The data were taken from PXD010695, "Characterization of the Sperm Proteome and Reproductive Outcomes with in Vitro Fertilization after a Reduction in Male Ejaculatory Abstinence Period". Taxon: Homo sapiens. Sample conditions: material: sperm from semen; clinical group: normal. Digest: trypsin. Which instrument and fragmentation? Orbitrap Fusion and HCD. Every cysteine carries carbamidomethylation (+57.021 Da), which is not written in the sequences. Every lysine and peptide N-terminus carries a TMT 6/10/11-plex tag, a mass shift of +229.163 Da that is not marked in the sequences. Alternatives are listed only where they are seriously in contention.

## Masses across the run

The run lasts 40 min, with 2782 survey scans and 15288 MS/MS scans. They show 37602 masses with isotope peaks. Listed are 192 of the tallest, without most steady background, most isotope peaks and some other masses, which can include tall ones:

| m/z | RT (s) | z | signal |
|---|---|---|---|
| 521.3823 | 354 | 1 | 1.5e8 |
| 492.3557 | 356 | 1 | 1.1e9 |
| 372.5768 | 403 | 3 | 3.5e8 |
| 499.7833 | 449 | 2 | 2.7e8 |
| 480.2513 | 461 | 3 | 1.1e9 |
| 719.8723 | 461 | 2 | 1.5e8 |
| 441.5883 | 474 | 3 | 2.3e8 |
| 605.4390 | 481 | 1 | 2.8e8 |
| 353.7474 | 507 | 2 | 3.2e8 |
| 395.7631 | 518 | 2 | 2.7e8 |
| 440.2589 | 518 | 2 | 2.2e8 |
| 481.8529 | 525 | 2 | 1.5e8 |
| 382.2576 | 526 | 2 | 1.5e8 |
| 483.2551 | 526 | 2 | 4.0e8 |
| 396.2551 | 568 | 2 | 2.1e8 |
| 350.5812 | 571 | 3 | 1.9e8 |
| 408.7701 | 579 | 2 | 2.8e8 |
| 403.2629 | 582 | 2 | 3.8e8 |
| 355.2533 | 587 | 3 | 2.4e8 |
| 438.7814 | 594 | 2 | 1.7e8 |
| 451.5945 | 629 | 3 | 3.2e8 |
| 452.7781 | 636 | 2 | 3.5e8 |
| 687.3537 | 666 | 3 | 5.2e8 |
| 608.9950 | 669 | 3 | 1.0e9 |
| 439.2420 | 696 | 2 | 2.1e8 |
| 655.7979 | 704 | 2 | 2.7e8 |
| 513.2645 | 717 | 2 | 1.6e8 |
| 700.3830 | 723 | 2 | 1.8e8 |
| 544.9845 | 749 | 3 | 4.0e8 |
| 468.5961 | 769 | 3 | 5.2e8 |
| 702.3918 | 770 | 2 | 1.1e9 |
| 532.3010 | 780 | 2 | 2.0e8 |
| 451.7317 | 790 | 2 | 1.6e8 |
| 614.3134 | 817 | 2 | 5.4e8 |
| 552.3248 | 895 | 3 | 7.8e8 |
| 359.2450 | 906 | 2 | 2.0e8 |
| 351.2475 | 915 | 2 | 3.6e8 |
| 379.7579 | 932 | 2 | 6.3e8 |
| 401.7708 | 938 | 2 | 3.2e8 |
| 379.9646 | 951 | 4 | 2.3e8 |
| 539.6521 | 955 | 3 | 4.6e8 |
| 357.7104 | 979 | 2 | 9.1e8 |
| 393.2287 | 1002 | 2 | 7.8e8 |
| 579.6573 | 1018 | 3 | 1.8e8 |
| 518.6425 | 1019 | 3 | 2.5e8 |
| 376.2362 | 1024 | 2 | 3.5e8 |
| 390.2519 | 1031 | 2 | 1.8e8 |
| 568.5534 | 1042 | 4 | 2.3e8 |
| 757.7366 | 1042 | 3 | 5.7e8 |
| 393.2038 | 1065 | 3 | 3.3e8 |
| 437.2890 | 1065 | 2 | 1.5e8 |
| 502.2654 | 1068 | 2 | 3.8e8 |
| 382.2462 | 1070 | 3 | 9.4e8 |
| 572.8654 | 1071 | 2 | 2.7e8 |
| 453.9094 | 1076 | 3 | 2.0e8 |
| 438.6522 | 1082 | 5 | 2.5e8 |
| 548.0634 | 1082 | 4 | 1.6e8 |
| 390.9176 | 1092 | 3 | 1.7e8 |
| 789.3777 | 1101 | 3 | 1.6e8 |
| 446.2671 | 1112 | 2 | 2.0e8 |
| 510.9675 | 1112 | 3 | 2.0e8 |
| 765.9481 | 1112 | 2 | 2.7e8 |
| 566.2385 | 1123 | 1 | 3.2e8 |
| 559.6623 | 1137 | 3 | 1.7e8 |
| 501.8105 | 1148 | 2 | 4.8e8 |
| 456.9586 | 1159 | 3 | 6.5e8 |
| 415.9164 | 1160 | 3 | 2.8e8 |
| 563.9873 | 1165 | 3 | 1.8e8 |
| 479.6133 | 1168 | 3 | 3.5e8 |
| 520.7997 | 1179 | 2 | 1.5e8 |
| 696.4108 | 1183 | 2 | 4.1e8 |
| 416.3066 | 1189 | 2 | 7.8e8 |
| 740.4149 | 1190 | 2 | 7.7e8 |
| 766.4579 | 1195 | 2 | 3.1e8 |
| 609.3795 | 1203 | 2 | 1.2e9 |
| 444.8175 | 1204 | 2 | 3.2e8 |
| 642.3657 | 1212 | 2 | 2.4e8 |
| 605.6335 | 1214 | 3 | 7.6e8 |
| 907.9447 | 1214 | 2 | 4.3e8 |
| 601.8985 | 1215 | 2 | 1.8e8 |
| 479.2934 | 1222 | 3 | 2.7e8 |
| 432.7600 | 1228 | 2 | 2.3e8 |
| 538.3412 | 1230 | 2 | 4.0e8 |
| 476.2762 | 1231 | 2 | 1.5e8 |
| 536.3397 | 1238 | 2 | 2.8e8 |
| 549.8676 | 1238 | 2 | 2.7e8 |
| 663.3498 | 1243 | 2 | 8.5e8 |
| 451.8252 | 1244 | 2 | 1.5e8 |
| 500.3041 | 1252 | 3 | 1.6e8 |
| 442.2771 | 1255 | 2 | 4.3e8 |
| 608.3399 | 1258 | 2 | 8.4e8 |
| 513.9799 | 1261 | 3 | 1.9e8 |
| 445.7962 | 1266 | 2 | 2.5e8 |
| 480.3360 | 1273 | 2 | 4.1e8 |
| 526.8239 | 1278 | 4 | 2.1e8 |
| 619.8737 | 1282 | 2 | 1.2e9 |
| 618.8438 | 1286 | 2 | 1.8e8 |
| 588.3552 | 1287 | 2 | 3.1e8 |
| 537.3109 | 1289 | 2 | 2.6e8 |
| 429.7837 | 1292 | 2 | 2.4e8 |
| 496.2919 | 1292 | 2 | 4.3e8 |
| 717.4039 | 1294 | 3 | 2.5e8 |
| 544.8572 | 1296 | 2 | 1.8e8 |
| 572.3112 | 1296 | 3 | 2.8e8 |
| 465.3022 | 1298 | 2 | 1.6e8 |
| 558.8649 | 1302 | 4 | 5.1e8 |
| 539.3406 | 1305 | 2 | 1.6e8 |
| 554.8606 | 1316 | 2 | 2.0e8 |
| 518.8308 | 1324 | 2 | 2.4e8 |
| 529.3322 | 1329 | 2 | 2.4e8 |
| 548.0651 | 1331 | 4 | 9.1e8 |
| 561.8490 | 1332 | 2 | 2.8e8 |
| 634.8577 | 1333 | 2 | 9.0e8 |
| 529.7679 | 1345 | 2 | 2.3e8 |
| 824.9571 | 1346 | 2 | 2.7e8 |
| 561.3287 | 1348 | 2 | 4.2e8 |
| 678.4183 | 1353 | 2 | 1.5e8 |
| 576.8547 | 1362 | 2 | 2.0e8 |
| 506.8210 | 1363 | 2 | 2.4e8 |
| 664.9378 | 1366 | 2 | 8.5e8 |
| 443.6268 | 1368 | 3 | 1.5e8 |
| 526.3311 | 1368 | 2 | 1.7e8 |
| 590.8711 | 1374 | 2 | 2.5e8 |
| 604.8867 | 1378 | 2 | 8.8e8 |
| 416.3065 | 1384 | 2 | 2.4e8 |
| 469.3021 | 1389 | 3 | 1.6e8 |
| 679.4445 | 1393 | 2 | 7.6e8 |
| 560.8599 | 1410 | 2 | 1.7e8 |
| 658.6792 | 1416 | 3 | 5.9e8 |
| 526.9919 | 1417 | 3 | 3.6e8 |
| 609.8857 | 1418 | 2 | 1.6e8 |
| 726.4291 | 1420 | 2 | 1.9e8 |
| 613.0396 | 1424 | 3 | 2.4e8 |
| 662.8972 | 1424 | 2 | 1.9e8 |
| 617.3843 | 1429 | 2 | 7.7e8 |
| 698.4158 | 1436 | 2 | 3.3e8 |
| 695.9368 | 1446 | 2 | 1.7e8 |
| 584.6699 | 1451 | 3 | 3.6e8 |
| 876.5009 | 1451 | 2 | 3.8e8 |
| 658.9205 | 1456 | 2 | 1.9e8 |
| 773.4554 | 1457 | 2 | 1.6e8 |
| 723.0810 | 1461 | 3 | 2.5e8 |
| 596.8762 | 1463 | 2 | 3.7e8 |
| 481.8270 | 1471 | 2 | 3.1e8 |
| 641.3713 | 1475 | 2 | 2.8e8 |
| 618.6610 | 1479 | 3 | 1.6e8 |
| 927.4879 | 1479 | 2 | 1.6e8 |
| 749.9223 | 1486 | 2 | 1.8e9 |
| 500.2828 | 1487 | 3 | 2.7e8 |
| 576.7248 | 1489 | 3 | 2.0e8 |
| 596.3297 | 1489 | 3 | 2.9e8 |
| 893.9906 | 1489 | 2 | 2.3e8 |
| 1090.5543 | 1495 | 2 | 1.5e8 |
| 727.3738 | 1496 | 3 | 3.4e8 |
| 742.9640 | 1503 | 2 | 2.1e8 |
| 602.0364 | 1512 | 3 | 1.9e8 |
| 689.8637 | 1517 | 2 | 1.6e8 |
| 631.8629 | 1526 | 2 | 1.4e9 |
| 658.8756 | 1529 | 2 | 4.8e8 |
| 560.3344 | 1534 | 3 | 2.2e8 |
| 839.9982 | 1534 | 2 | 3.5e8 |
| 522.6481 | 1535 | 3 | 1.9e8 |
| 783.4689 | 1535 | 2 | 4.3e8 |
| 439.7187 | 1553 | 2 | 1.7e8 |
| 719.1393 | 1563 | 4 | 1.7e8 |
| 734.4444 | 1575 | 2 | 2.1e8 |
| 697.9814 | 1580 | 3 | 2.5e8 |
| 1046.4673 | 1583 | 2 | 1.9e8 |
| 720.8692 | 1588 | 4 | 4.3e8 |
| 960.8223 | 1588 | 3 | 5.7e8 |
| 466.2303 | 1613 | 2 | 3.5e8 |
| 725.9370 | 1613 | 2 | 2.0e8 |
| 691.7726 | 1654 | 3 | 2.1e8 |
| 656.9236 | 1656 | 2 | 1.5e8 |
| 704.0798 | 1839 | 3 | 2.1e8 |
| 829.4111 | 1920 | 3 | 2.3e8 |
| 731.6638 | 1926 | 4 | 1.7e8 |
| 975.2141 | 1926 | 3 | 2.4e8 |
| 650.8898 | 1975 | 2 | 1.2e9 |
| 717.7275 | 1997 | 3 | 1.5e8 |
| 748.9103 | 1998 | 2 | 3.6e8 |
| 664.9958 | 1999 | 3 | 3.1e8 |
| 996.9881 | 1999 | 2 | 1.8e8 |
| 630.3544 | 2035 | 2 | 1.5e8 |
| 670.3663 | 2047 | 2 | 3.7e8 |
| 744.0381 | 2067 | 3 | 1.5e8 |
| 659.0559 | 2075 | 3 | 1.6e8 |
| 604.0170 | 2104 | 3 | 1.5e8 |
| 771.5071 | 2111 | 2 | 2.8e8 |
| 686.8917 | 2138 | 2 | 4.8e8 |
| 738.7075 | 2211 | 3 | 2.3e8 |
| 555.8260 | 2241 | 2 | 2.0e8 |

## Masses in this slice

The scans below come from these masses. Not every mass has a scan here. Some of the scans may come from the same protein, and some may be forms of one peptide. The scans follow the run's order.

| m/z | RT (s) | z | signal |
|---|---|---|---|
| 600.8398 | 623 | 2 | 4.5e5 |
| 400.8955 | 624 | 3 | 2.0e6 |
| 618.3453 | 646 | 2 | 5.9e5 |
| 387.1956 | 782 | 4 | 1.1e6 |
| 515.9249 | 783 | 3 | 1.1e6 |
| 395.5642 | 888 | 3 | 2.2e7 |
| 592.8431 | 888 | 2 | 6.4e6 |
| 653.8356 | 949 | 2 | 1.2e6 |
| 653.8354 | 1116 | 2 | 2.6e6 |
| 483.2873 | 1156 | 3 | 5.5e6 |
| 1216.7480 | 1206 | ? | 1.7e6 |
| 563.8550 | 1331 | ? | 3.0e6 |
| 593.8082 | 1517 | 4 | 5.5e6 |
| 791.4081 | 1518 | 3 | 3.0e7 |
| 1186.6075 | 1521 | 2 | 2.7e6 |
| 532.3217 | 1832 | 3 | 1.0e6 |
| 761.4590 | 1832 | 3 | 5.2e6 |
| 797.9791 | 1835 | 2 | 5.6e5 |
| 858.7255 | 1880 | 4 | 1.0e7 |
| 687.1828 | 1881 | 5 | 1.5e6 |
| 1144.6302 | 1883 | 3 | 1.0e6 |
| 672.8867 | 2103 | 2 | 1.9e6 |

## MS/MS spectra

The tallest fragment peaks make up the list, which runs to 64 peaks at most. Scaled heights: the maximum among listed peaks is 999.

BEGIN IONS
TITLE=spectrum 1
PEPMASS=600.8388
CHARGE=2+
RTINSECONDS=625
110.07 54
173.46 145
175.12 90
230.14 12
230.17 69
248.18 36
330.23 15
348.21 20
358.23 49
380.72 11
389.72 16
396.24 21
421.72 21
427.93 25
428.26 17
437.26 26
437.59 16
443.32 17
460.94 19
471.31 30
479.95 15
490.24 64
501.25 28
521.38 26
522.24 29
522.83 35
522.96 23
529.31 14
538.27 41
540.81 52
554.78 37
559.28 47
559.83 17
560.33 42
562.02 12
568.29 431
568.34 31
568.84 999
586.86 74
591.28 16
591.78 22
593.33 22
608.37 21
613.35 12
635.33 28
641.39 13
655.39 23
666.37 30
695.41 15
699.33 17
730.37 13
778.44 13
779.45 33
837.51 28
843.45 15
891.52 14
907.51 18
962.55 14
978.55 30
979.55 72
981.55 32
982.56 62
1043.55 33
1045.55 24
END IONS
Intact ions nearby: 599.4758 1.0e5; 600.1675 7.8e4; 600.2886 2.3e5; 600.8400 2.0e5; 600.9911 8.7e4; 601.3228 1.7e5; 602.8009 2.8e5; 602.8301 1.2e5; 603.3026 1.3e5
Candidate: QIHSM(ox)IAR
Chance of being right: 0.90
Peak annotations: 110.07 = imm H, 175.12 = y1, 230.17 = cleaved tag, 330.23 = a1, 348.21 = b4++, 358.23 = b1, 421.72 = b5++, 443.32 = a2, 471.31 = b2, 529.31 = y5-CH4SO, 568.84 = prec-CH4SO++, 608.37 = b3, 666.37 = y6-CH4SO, 695.41 = b4, 730.37 = y6, 778.44 = b5-CH4SO, 779.45 = y7-CH4SO, 843.45 = y7, 891.52 = b6-CH4SO

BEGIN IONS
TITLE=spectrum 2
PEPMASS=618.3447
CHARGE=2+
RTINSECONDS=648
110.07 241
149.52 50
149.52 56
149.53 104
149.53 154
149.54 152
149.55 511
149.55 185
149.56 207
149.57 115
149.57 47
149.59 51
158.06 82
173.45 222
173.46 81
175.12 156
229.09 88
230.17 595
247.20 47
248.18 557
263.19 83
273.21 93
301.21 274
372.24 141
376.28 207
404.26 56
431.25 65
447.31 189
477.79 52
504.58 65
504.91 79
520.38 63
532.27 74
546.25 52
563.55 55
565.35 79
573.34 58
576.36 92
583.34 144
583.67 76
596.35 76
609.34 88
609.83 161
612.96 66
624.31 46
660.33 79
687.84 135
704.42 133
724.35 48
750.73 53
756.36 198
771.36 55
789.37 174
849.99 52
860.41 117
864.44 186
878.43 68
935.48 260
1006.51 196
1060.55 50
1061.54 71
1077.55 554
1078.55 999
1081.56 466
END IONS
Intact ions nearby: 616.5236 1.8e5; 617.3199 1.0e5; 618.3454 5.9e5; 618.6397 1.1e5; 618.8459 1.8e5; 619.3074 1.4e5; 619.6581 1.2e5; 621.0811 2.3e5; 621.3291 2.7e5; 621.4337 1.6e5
Candidate: AACQEAK
Chance of being right: 0.99
Peak annotations: 230.17 = cleaved tag, 273.21 = a1, 301.21 = b1, 372.24 = b2, 376.28 = y1, 447.31 = y2, 532.27 = b3, 576.36 = y3, 609.34 = prec-H2O++, 609.83 = prec-NH3++, 660.33 = b4, 704.42 = y4, 771.36 = b5-H2O, 789.37 = b5, 860.41 = b6, 864.44 = y5, 935.48 = y6

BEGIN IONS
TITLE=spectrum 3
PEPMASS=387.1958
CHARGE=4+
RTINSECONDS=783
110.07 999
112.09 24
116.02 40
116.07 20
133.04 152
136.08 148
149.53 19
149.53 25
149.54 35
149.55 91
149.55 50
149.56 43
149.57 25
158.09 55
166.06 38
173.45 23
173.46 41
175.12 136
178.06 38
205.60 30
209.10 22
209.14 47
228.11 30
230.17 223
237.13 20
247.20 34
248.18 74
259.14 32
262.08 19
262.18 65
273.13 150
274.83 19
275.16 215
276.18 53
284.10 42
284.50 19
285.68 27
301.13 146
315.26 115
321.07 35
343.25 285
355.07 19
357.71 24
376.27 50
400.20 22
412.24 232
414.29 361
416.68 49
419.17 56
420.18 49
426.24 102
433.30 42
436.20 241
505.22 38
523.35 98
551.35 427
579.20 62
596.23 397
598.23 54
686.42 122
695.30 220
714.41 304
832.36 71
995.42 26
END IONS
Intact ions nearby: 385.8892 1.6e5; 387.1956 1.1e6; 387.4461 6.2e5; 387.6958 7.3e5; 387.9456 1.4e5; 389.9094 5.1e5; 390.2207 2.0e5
Candidate: LAHYHVCCTR
Chance of being right: 0.99
Peak annotations: 110.07 = imm H, 112.09 = imm R-NH3, 133.04 = imm C(cam), 136.08 = imm Y, 158.09 = y1-NH3, 175.12 = y1, 209.10 = internal AH, 209.14 = internal HV-CO, 230.17 = cleaved tag, 237.13 = internal HV, 259.14 = y2-NH3, 262.08 = internal CT, 273.13 = internal HY-CO, 276.18 = b3++, 284.50 = b5+++, 301.13 = internal HY, 315.26 = a1, 321.07 = internal CC, 343.25 = b1, 357.71 = b4++, 400.20 = internal YHV, 414.29 = b2, 416.68 = y6++, 419.17 = y3-NH3, 426.24 = b5++, 436.20 = y3, 523.35 = a3, 551.35 = b3, 579.20 = y4-NH3, 596.23 = y4, 686.42 = a4, 695.30 = y5, 714.41 = b4, 832.36 = y6, 995.42 = y7

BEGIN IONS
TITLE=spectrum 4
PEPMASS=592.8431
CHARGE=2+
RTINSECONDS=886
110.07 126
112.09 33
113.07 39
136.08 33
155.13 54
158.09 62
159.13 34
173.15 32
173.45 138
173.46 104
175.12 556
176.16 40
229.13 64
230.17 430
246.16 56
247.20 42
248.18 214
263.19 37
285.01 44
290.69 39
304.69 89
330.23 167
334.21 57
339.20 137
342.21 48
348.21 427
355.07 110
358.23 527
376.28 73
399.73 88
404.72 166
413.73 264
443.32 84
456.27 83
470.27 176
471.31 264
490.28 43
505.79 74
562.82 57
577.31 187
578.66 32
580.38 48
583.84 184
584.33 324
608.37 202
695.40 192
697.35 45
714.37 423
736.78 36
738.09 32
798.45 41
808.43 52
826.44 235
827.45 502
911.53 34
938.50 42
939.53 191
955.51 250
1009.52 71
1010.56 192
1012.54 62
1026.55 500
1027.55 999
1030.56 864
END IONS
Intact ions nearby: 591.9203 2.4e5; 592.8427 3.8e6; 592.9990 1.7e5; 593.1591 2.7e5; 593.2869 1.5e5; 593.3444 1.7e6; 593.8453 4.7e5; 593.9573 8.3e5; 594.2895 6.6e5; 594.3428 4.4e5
Against scan 1, the neutral mass is about 15.99 Da lighter. Shared peaks include that scan's b1, b2, b3, b4, b4++ and y1. Moved by the same mass, divided by the ion's charge: that scan's b5++ to 413.73, y6 to 714.37, y7 to 827.45.
Candidate: QIHSMIAR
Chance of being right: 0.99
Peak annotations: 110.07 = imm H, 112.09 = imm R-NH3, 158.09 = y1-NH3, 175.12 = y1, 229.13 = y2-NH3, 230.17 = cleaved tag, 246.16 = y2, 330.23 = a1, 339.20 = b4-H2O++, 342.21 = y3-NH3, 348.21 = b4++, 358.23 = b1, 404.72 = b5-H2O++, 413.73 = b5++, 443.32 = a2, 470.27 = b6++, 471.31 = b2, 490.28 = y4, 505.79 = b7++, 577.31 = y5, 580.38 = a3, 583.84 = prec-H2O++, 584.33 = prec-NH3++, 608.37 = b3, 695.40 = b4, 697.35 = y6-NH3, 714.37 = y6, 798.45 = a5, 808.43 = b5-H2O, 826.44 = b5, 827.45 = y7, 911.53 = a6, 939.53 = b6, 1010.56 = b7

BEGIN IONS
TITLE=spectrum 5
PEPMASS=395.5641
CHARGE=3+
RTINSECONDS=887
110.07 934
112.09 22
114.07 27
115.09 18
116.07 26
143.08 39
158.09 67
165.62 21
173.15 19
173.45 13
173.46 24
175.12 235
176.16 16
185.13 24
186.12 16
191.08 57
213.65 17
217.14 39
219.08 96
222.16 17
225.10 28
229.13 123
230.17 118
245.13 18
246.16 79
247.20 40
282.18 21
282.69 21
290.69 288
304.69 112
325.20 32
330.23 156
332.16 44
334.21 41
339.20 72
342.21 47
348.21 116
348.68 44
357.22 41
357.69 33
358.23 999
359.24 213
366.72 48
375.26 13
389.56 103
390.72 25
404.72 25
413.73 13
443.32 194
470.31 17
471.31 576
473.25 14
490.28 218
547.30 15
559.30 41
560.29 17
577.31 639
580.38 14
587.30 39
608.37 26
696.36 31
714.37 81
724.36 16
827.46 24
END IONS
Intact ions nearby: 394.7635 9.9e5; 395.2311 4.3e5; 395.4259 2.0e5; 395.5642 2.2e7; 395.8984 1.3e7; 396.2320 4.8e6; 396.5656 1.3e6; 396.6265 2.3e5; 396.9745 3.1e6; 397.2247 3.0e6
Same neutral mass as scan 4, in a different charge state and at about the same time. Shared peaks include scan 4's b4++, b5++, y1, y2, y4, y5, y6 and y7.
Candidate: QIHSMIAR
Chance of being right: 0.99
Peak annotations: 110.07 = imm H, 112.09 = imm R-NH3, 158.09 = y1-NH3, 175.12 = y1, 185.13 = internal IA, 191.08 = internal SM-CO, 217.14 = internal MI-CO, 219.08 = internal SM, 225.10 = internal HS, 229.13 = y2-NH3, 230.17 = cleaved tag, 245.13 = internal MI, 246.16 = y2, 304.69 = b3++, 330.23 = a1, 332.16 = internal SMI, 339.20 = b4-H2O++, 342.21 = y3-NH3, 348.21 = b4++, 348.68 = y6-H2O++, 357.69 = y6++, 358.23 = b1, 359.24 = y3, 389.56 = prec-H2O+++, 404.72 = b5-H2O++, 413.73 = b5++, 443.32 = a2, 471.31 = b2, 473.25 = y4-NH3, 490.28 = y4, 559.30 = y5-H2O, 560.29 = y5-NH3, 577.31 = y5, 580.38 = a3, 608.37 = b3, 696.36 = y6-H2O, 714.37 = y6, 827.46 = y7

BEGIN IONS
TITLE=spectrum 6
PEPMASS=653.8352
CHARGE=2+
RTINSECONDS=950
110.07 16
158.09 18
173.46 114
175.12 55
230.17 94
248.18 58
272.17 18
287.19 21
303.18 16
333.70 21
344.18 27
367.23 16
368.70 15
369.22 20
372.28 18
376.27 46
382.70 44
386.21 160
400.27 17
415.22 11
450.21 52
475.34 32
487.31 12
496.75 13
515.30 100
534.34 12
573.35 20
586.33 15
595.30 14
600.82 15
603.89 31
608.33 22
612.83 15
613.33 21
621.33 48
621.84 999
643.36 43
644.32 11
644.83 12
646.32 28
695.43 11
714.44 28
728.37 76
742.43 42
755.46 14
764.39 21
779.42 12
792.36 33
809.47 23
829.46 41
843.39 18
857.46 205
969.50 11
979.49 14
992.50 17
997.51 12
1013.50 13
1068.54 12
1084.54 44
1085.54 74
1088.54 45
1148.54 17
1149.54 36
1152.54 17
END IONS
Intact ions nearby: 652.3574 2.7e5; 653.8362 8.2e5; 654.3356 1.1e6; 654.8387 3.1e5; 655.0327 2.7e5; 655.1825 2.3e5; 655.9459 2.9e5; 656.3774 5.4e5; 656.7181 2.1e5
Candidate: GLDGAVDM(ox)GAR
Chance of being right: 0.99
Peak annotations: 158.09 = y1-NH3, 175.12 = y1, 230.17 = cleaved tag, 287.19 = b1, 303.18 = y3, 372.28 = a2, 386.21 = y4-CH4SO, 400.27 = b2, 450.21 = y4, 487.31 = a3, 515.30 = b3, 621.84 = prec-CH4SO++, 643.36 = b5, 644.83 = prec-H2O++, 714.44 = a6, 728.37 = y8-CH4SO, 742.43 = b6, 792.36 = y8, 829.46 = a7, 843.39 = y9-CH4SO, 857.46 = b7, 997.51 = b9-CH4SO

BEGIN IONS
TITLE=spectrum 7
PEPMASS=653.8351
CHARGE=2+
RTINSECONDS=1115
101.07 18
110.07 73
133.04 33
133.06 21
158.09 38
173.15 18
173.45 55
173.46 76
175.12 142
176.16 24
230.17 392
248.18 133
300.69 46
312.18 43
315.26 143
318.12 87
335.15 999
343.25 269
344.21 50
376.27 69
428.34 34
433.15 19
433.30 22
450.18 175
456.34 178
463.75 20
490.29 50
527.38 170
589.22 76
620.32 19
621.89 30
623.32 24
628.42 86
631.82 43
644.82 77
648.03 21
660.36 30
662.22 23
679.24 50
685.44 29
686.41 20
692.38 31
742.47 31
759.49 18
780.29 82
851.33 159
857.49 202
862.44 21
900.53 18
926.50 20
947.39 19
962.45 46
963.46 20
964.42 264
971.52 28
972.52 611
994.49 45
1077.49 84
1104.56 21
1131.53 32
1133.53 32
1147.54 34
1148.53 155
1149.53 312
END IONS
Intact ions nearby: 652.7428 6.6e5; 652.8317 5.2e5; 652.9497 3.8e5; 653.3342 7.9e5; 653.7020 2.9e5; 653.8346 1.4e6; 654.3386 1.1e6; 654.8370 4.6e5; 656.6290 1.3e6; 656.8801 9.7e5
Candidate: LLATGGDDCR
Chance of being right: 0.99
Peak annotations: 133.04 = imm C(cam), 158.09 = y1-NH3, 175.12 = y1, 230.17 = cleaved tag, 315.26 = a1, 318.12 = y2-NH3, 335.15 = y2, 343.25 = b1, 428.34 = a2, 433.15 = y3-NH3, 450.18 = y3, 456.34 = b2, 527.38 = b3, 628.42 = b4, 644.82 = prec-H2O++, 662.22 = y6-NH3, 679.24 = y6, 685.44 = b5, 742.47 = b6, 780.29 = y7, 851.33 = y8, 857.49 = b7, 947.39 = y9-NH3, 964.42 = y9, 972.52 = b8

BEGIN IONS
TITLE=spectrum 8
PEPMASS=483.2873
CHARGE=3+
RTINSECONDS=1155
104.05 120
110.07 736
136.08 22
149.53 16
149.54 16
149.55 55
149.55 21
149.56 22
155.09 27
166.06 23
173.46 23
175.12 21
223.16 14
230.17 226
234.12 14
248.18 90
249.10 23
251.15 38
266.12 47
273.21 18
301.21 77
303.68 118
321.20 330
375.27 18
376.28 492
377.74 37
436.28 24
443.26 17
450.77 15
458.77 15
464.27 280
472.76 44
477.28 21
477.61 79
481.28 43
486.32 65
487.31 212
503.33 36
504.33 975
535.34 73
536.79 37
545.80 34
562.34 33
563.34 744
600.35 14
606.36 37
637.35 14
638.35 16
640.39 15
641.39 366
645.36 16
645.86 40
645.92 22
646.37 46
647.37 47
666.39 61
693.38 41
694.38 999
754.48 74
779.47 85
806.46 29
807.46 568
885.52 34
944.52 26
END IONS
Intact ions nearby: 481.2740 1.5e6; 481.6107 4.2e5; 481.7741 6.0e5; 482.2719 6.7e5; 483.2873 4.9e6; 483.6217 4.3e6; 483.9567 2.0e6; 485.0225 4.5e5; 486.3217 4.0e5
Candidate: AYVMLHQK
Chance of being right: 0.99
Peak annotations: 104.05 = imm M, 110.07 = imm H, 136.08 = imm Y, 223.16 = internal LH-CO, 230.17 = cleaved tag, 251.15 = internal LH, 266.12 = internal HQ, 273.21 = a1, 301.21 = b1, 321.20 = y3++, 376.28 = y1, 377.74 = y4++, 436.28 = a2, 443.26 = y5++, 464.27 = b2, 472.76 = b6++, 477.28 = prec-H2O+++, 477.61 = prec-NH3+++, 486.32 = y2-H2O, 487.31 = y2-NH3, 504.33 = y2, 535.34 = a3, 536.79 = b7++, 563.34 = b3, 641.39 = y3, 666.39 = a4, 694.38 = b4, 754.48 = y4, 779.47 = a5, 807.46 = b5, 885.52 = y5, 944.52 = b6

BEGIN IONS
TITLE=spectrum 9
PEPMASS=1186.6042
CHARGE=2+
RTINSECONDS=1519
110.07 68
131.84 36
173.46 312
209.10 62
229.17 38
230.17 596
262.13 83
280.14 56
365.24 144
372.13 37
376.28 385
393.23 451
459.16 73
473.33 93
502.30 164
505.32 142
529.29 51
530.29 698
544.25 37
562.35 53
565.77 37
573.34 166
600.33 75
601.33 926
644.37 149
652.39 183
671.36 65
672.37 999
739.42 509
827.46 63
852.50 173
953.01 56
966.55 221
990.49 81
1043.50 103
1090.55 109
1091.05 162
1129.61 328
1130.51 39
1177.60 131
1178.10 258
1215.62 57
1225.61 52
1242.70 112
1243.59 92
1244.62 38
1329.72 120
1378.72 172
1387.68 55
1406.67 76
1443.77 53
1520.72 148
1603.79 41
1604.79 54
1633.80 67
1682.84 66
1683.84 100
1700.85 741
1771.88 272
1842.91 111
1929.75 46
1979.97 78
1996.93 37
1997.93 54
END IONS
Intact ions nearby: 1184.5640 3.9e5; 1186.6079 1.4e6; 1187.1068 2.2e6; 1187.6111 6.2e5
Candidate: YHAAPCNSIYNISFEK
Chance of being right: 0.99
Peak annotations: 110.07 = imm H, 209.10 = internal HA, 230.17 = cleaved tag, 280.14 = internal HAA, 365.24 = a1, 372.13 = internal PCN, 376.28 = y1, 393.23 = b1, 459.16 = internal PCNS, 502.30 = a2, 505.32 = y2, 530.29 = b2, 565.77 = b8++, 573.34 = a3, 601.33 = b3, 644.37 = a4, 652.39 = y3, 672.37 = b4, 739.42 = y4, 852.50 = y5, 966.55 = y6, 990.49 = y15++, 1043.50 = b7, 1129.61 = y7, 1177.60 = prec-H2O++, 1178.10 = prec-NH3++, 1242.70 = y8, 1329.72 = y9, 1406.67 = b10, 1443.77 = y10, 1520.72 = b11, 1603.79 = y11, 1604.79 = y11 13C, 1633.80 = b12, 1682.84 = y12-H2O, 1683.84 = y12-NH3, 1700.85 = y12, 1771.88 = y13, 1842.91 = y14, 1979.97 = y15, 1996.93 = b15, 1997.93 = b15 13C

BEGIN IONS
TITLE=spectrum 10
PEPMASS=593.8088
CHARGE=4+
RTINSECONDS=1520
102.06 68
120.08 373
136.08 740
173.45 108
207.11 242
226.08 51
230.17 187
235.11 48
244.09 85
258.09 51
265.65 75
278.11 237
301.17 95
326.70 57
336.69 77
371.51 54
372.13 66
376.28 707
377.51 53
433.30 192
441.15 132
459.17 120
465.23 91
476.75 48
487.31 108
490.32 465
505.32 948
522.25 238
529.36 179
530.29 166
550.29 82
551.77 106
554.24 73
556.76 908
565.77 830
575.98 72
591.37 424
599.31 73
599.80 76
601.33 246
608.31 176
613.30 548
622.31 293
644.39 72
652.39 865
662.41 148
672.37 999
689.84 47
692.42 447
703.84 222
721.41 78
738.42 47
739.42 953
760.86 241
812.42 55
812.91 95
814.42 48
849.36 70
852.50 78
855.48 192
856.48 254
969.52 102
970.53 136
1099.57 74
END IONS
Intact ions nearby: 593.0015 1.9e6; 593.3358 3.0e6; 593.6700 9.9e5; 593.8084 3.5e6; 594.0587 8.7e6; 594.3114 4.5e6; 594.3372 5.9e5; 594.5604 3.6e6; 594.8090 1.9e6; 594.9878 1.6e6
The same neutral mass as scan 9, at another charge and at about the same time. Recurring here: that scan's b3, b4, b8++, y1, y2, y3, y4 and y5.
Candidate: YHAAPCNSIYNISFEK
Chance of being right: 0.99
Peak annotations: 102.06 = imm E, 120.08 = imm F, 136.08 = imm Y, 207.11 = internal SF-CO, 230.17 = cleaved tag, 235.11 = internal SF, 258.09 = internal PC, 265.65 = b2++, 278.11 = internal YN, 301.17 = b3++, 326.70 = y3++, 336.69 = b4++, 372.13 = internal PCN, 376.28 = y1, 459.17 = internal PCNS, 465.23 = b6++, 487.31 = y2-H2O, 505.32 = y2, 522.25 = b7++, 530.29 = b2, 556.76 = b8-H2O++, 565.77 = b8++, 601.33 = b3, 613.30 = b9-H2O++, 622.31 = b9++, 652.39 = y3, 672.37 = b4, 703.84 = b10++, 721.41 = y4-H2O, 739.42 = y4, 760.86 = b11++, 852.50 = y5

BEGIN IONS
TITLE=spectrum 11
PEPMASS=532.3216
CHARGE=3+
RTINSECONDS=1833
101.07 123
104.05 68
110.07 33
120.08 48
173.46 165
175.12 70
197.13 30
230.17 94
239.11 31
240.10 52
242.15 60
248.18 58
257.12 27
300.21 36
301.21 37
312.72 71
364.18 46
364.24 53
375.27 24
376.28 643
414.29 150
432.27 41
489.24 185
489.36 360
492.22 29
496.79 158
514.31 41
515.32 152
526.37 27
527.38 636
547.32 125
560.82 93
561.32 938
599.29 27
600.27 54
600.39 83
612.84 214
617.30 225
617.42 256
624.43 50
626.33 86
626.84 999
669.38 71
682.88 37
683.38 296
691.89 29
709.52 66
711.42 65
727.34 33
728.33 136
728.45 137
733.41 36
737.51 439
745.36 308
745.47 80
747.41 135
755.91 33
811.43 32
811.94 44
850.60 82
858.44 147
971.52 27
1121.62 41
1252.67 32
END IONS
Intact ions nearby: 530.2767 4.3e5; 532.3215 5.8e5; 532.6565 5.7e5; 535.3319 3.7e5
Candidate: ALLPLLQQGQER
Chance of being right: 0.99
Peak annotations: 101.07 = imm Q, 175.12 = y1, 230.17 = cleaved tag, 301.21 = b1, 364.18 = y6-H2O++, 414.29 = b2, 489.24 = y4, 527.38 = b3, 599.29 = y5-H2O, 600.27 = y5-NH3, 617.30 = y5, 624.43 = b4, 709.52 = a5, 727.34 = y6-H2O, 728.33 = y6-NH3, 737.51 = b5, 745.36 = y6, 850.60 = b6, 858.44 = y7, 971.52 = y8

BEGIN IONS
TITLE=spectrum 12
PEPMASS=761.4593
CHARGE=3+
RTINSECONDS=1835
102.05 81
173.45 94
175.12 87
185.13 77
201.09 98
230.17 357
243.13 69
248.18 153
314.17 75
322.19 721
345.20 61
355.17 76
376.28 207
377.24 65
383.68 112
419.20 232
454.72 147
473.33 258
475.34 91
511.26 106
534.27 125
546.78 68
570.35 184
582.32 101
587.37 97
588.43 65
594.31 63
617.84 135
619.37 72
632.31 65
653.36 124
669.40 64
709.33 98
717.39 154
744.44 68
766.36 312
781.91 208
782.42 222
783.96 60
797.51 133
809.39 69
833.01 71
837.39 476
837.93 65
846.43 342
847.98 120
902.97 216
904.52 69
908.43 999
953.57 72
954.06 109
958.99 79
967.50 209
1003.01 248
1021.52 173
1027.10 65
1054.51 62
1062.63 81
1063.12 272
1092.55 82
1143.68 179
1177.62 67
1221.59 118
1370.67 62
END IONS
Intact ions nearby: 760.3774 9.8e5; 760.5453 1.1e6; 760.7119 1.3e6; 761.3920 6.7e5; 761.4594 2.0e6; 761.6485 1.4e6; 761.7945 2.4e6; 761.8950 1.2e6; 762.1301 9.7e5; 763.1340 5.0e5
Candidate: FLEYKPTVEEIVK
Chance of being right: 0.99
Peak annotations: 102.05 = imm E, 230.17 = cleaved tag, 376.28 = y1, 377.24 = b1, 475.34 = y2, 570.35 = b5++, 588.43 = y3, 619.37 = b3, 669.40 = b7++, 847.98 = b10++, 904.52 = b11++, 953.57 = y12++, 1143.68 = y8

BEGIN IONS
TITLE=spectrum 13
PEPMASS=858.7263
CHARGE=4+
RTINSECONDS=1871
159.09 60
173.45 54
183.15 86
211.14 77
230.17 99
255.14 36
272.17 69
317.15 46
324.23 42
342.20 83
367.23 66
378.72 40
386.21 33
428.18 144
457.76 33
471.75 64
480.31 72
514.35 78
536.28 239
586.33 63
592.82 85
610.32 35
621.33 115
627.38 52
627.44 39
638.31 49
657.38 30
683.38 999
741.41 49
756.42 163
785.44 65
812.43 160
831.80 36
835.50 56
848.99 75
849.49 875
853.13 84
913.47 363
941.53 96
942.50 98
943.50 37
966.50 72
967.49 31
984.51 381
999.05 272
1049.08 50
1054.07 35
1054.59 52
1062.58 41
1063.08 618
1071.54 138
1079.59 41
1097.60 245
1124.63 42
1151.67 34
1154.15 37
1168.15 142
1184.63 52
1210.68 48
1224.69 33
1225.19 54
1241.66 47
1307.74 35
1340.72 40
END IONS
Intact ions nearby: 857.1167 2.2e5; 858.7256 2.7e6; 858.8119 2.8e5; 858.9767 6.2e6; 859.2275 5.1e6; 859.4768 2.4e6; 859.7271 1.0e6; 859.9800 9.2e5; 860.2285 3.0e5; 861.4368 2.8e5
Candidate: HLFEWELGVKPSDQPLLATEPSLNPR
Chance of being right: 0.99
Peak annotations: 159.09 = imm W, 183.15 = internal PL-CO, 211.14 = internal PL, 230.17 = cleaved tag, 255.14 = y2-NH3, 272.17 = y2, 324.23 = internal PLL, 342.20 = y6++, 367.23 = b1, 378.72 = b4++, 386.21 = y3, 428.18 = internal PSDQ, 471.75 = b5++, 480.31 = b2, 514.35 = internal GVK, 536.28 = b6++, 586.33 = y5, 592.82 = b7++, 621.33 = b8++, 627.38 = b3, 627.44 = internal LGVK, 638.31 = internal PSDQPL, 657.38 = internal KPSD, 683.38 = y6, 741.41 = b15+++, 756.42 = b4, 812.43 = y7, 849.49 = b10++, 913.47 = y8, 941.53 = b12++, 942.50 = b5, 966.50 = y9-H2O, 967.49 = y9-NH3, 984.51 = y9, 999.05 = b13++, 1054.07 = b14-H2O++, 1063.08 = b14++, 1071.54 = b6, 1079.59 = y10-H2O, 1097.60 = y10, 1124.63 = y19++, 1168.15 = b16++, 1184.63 = b7, 1210.68 = y11, 1224.69 = b17++, 1225.19 = b17++ 13C, 1241.66 = b8, 1307.74 = y12, 1340.72 = b9

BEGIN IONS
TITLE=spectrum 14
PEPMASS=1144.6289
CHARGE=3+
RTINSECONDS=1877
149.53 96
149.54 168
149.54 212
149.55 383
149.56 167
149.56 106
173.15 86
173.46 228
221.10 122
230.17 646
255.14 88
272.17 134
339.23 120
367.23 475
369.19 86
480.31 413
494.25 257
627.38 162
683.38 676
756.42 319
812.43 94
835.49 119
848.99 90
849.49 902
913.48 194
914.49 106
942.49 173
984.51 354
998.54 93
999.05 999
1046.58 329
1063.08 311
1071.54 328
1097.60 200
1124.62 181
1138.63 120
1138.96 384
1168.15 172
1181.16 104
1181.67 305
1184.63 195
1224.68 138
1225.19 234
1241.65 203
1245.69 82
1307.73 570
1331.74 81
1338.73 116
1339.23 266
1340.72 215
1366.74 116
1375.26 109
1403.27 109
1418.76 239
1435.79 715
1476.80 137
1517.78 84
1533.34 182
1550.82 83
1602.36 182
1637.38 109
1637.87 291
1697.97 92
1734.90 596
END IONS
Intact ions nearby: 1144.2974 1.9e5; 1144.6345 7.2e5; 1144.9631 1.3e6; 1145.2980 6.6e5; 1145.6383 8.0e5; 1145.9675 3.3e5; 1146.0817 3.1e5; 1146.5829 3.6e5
Same neutral mass as scan 13, at another charge and at about the same time. Recurring here: scan 13's y2, y6, y7, y8, y9, y10, y12 and y19++.
Candidate: HLFEWELGVKPSDQPLLATEPSLNPR
Chance of being right: 0.99
Peak annotations: 230.17 = cleaved tag, 255.14 = y2-NH3, 272.17 = y2, 339.23 = a1, 367.23 = b1, 369.19 = y3-NH3, 480.31 = b2, 627.38 = b3, 683.38 = y6, 756.42 = b4, 812.43 = y7, 849.49 = b10++, 913.48 = y8, 984.51 = y9, 999.05 = b13++, 1046.58 = y17++, 1063.08 = b14++, 1071.54 = b6, 1097.60 = y10, 1124.62 = y19++, 1138.63 = prec-H2O+++, 1138.96 = prec-NH3+++, 1168.15 = b16++, 1181.16 = y20++, 1184.63 = b7, 1224.68 = b17++, 1241.65 = b8, 1245.69 = y21++, 1307.73 = y12, 1338.73 = y22++, 1339.23 = y22++ 13C, 1340.72 = b9, 1366.74 = b20-NH3++, 1375.26 = b20++, 1403.27 = y23++, 1418.76 = y13-NH3, 1435.79 = y13, 1476.80 = y24++, 1533.34 = y25++, 1550.82 = y14, 1697.97 = b10, 1734.90 = y16

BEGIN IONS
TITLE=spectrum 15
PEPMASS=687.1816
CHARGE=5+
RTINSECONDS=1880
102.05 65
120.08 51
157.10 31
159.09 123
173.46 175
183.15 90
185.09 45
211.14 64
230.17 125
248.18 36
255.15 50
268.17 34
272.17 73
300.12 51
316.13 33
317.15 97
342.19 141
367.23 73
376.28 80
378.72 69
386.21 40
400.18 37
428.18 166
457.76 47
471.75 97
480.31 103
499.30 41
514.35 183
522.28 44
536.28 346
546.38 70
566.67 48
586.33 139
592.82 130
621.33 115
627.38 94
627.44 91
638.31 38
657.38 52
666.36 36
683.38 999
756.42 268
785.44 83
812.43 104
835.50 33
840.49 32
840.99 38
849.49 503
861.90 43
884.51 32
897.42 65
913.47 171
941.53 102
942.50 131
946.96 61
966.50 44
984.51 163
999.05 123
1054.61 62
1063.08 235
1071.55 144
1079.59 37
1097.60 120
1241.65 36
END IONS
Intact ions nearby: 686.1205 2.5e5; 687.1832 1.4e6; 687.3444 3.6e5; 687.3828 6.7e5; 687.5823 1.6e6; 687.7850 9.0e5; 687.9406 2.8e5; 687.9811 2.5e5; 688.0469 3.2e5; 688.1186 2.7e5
The same neutral mass as scan 13, in a different charge state and at about the same time. Recurring here: that scan's y3, y5, y6, y6++, y7, y8, y9 and y10.
Candidate: HLFEWELGVKPSDQPLLATEPSLNPR
Chance of being right: 0.99
Peak annotations: 102.05 = imm E, 120.08 = imm F, 157.10 = internal GV, 159.09 = imm W, 183.15 = internal PL-CO, 185.09 = internal PS, 211.14 = internal PL, 230.17 = cleaved tag, 255.15 = y2-NH3, 272.17 = y2, 300.12 = internal PSD, 316.13 = internal EW, 342.19 = y6++, 367.23 = b1, 378.72 = b4++, 386.21 = y3, 428.18 = internal PSDQ, 471.75 = b5++, 480.31 = b2, 499.30 = y4, 514.35 = internal GVK, 536.28 = b6++, 566.67 = b10+++, 586.33 = y5, 592.82 = b7++, 621.33 = b8++, 627.38 = b3, 627.44 = internal LGVK, 638.31 = internal PSDQPL, 657.38 = internal KPSD, 683.38 = y6, 756.42 = b4, 812.43 = y7, 849.49 = b10++, 913.47 = y8, 941.53 = b12++, 942.50 = b5, 966.50 = y9-H2O, 984.51 = y9, 999.05 = b13++, 1063.08 = b14++, 1071.55 = b6, 1079.59 = y10-H2O, 1097.60 = y10, 1241.65 = b8

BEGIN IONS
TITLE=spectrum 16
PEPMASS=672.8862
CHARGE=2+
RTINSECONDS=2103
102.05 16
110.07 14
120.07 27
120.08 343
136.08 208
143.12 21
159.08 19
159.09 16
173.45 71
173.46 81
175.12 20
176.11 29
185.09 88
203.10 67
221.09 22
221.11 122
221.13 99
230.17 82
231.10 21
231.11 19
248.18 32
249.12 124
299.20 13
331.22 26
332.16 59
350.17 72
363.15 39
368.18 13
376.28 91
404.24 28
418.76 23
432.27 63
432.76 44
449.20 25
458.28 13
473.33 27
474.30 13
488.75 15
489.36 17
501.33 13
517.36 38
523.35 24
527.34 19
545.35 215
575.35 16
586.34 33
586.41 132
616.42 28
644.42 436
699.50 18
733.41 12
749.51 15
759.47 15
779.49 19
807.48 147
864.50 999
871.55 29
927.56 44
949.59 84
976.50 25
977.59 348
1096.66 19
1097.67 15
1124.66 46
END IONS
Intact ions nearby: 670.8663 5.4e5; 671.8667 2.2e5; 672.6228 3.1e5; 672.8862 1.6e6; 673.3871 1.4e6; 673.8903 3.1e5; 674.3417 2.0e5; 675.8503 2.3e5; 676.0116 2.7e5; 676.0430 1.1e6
Candidate: TTLVYGIFTT
Chance of being right: 0.99
Peak annotations: 102.05 = y1-H2O, 120.07 = y1, 120.08 = imm F, 136.08 = imm Y, 203.10 = y2-H2O, 221.09 = internal YG, 221.11 = y2, 221.13 = internal FT-CO, 230.17 = cleaved tag, 231.11 = internal FT-H2O, 249.12 = internal FT, 331.22 = b1, 350.17 = y3-H2O, 368.18 = y3, 432.27 = b2, 517.36 = a3, 527.34 = b3-H2O, 545.35 = b3, 616.42 = a4, 644.42 = b4, 779.49 = a5, 807.48 = b5, 864.50 = b6, 949.59 = a7, 977.59 = b7, 1096.66 = a8, 1124.66 = b8

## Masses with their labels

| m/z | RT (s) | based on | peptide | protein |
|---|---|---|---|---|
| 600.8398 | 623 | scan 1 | QIHSM(ox)IAR | SEMA3C |
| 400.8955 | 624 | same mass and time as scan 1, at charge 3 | QIHSM(ox)IAR | SEMA3C |
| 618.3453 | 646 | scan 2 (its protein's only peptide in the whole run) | AACQEAK | UBR1 (rests on one peptide) |
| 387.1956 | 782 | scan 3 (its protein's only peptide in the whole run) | LAHYHVCCTR | GNE (rests on one peptide) |
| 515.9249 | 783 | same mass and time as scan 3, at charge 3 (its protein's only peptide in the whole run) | LAHYHVCCTR | GNE (rests on one peptide) |
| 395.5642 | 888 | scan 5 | QIHSMIAR | SEMA3C |
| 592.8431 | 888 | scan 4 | QIHSMIAR | SEMA3C |
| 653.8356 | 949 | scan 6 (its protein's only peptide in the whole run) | GLDGAVDM(ox)GAR | ALDH16A1 (rests on one peptide) |
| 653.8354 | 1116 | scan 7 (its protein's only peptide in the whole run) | LLATGGDDCR | KATNB1 (rests on one peptide) |
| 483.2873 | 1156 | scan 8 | AYVMLHQK | ZPBP |
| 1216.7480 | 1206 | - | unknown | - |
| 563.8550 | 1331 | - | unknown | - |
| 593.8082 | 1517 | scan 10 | YHAAPCNSIYNISFEK | ZPBP |
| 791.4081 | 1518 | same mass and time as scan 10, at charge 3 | YHAAPCNSIYNISFEK | ZPBP |
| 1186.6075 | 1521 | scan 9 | YHAAPCNSIYNISFEK | ZPBP |
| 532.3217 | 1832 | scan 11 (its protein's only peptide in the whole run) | ALLPLLQQGQER | ABHD16B (rests on one peptide) |
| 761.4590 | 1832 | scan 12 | FLEYKPTVEEIVK | ZPBP |
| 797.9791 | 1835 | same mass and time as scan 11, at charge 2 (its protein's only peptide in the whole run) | ALLPLLQQGQER | ABHD16B (rests on one peptide) |
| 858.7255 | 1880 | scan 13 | HLFEWELGVKPSDQPLLATEPSLNPR | ACTRT2 |
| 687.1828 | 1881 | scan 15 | HLFEWELGVKPSDQPLLATEPSLNPR | ACTRT2 |
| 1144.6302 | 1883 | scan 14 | HLFEWELGVKPSDQPLLATEPSLNPR | ACTRT2 |
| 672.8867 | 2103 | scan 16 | TTLVYGIFTT | SEMA3C |

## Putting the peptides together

- Scans 1, 4, 5 and 16: 2 peptides of Semaphorin-3C (SEMA3C, Q99985). These scans cover residues 257-264 and 318-327 of its 751 residues.
- Scans 8, 9, 10 and 12: 3 peptides of Zona pellucida-binding protein 1 (ZPBP, Q9BS86). These scans cover residues 72-79, 141-153 and 177-192 of its 351 residues.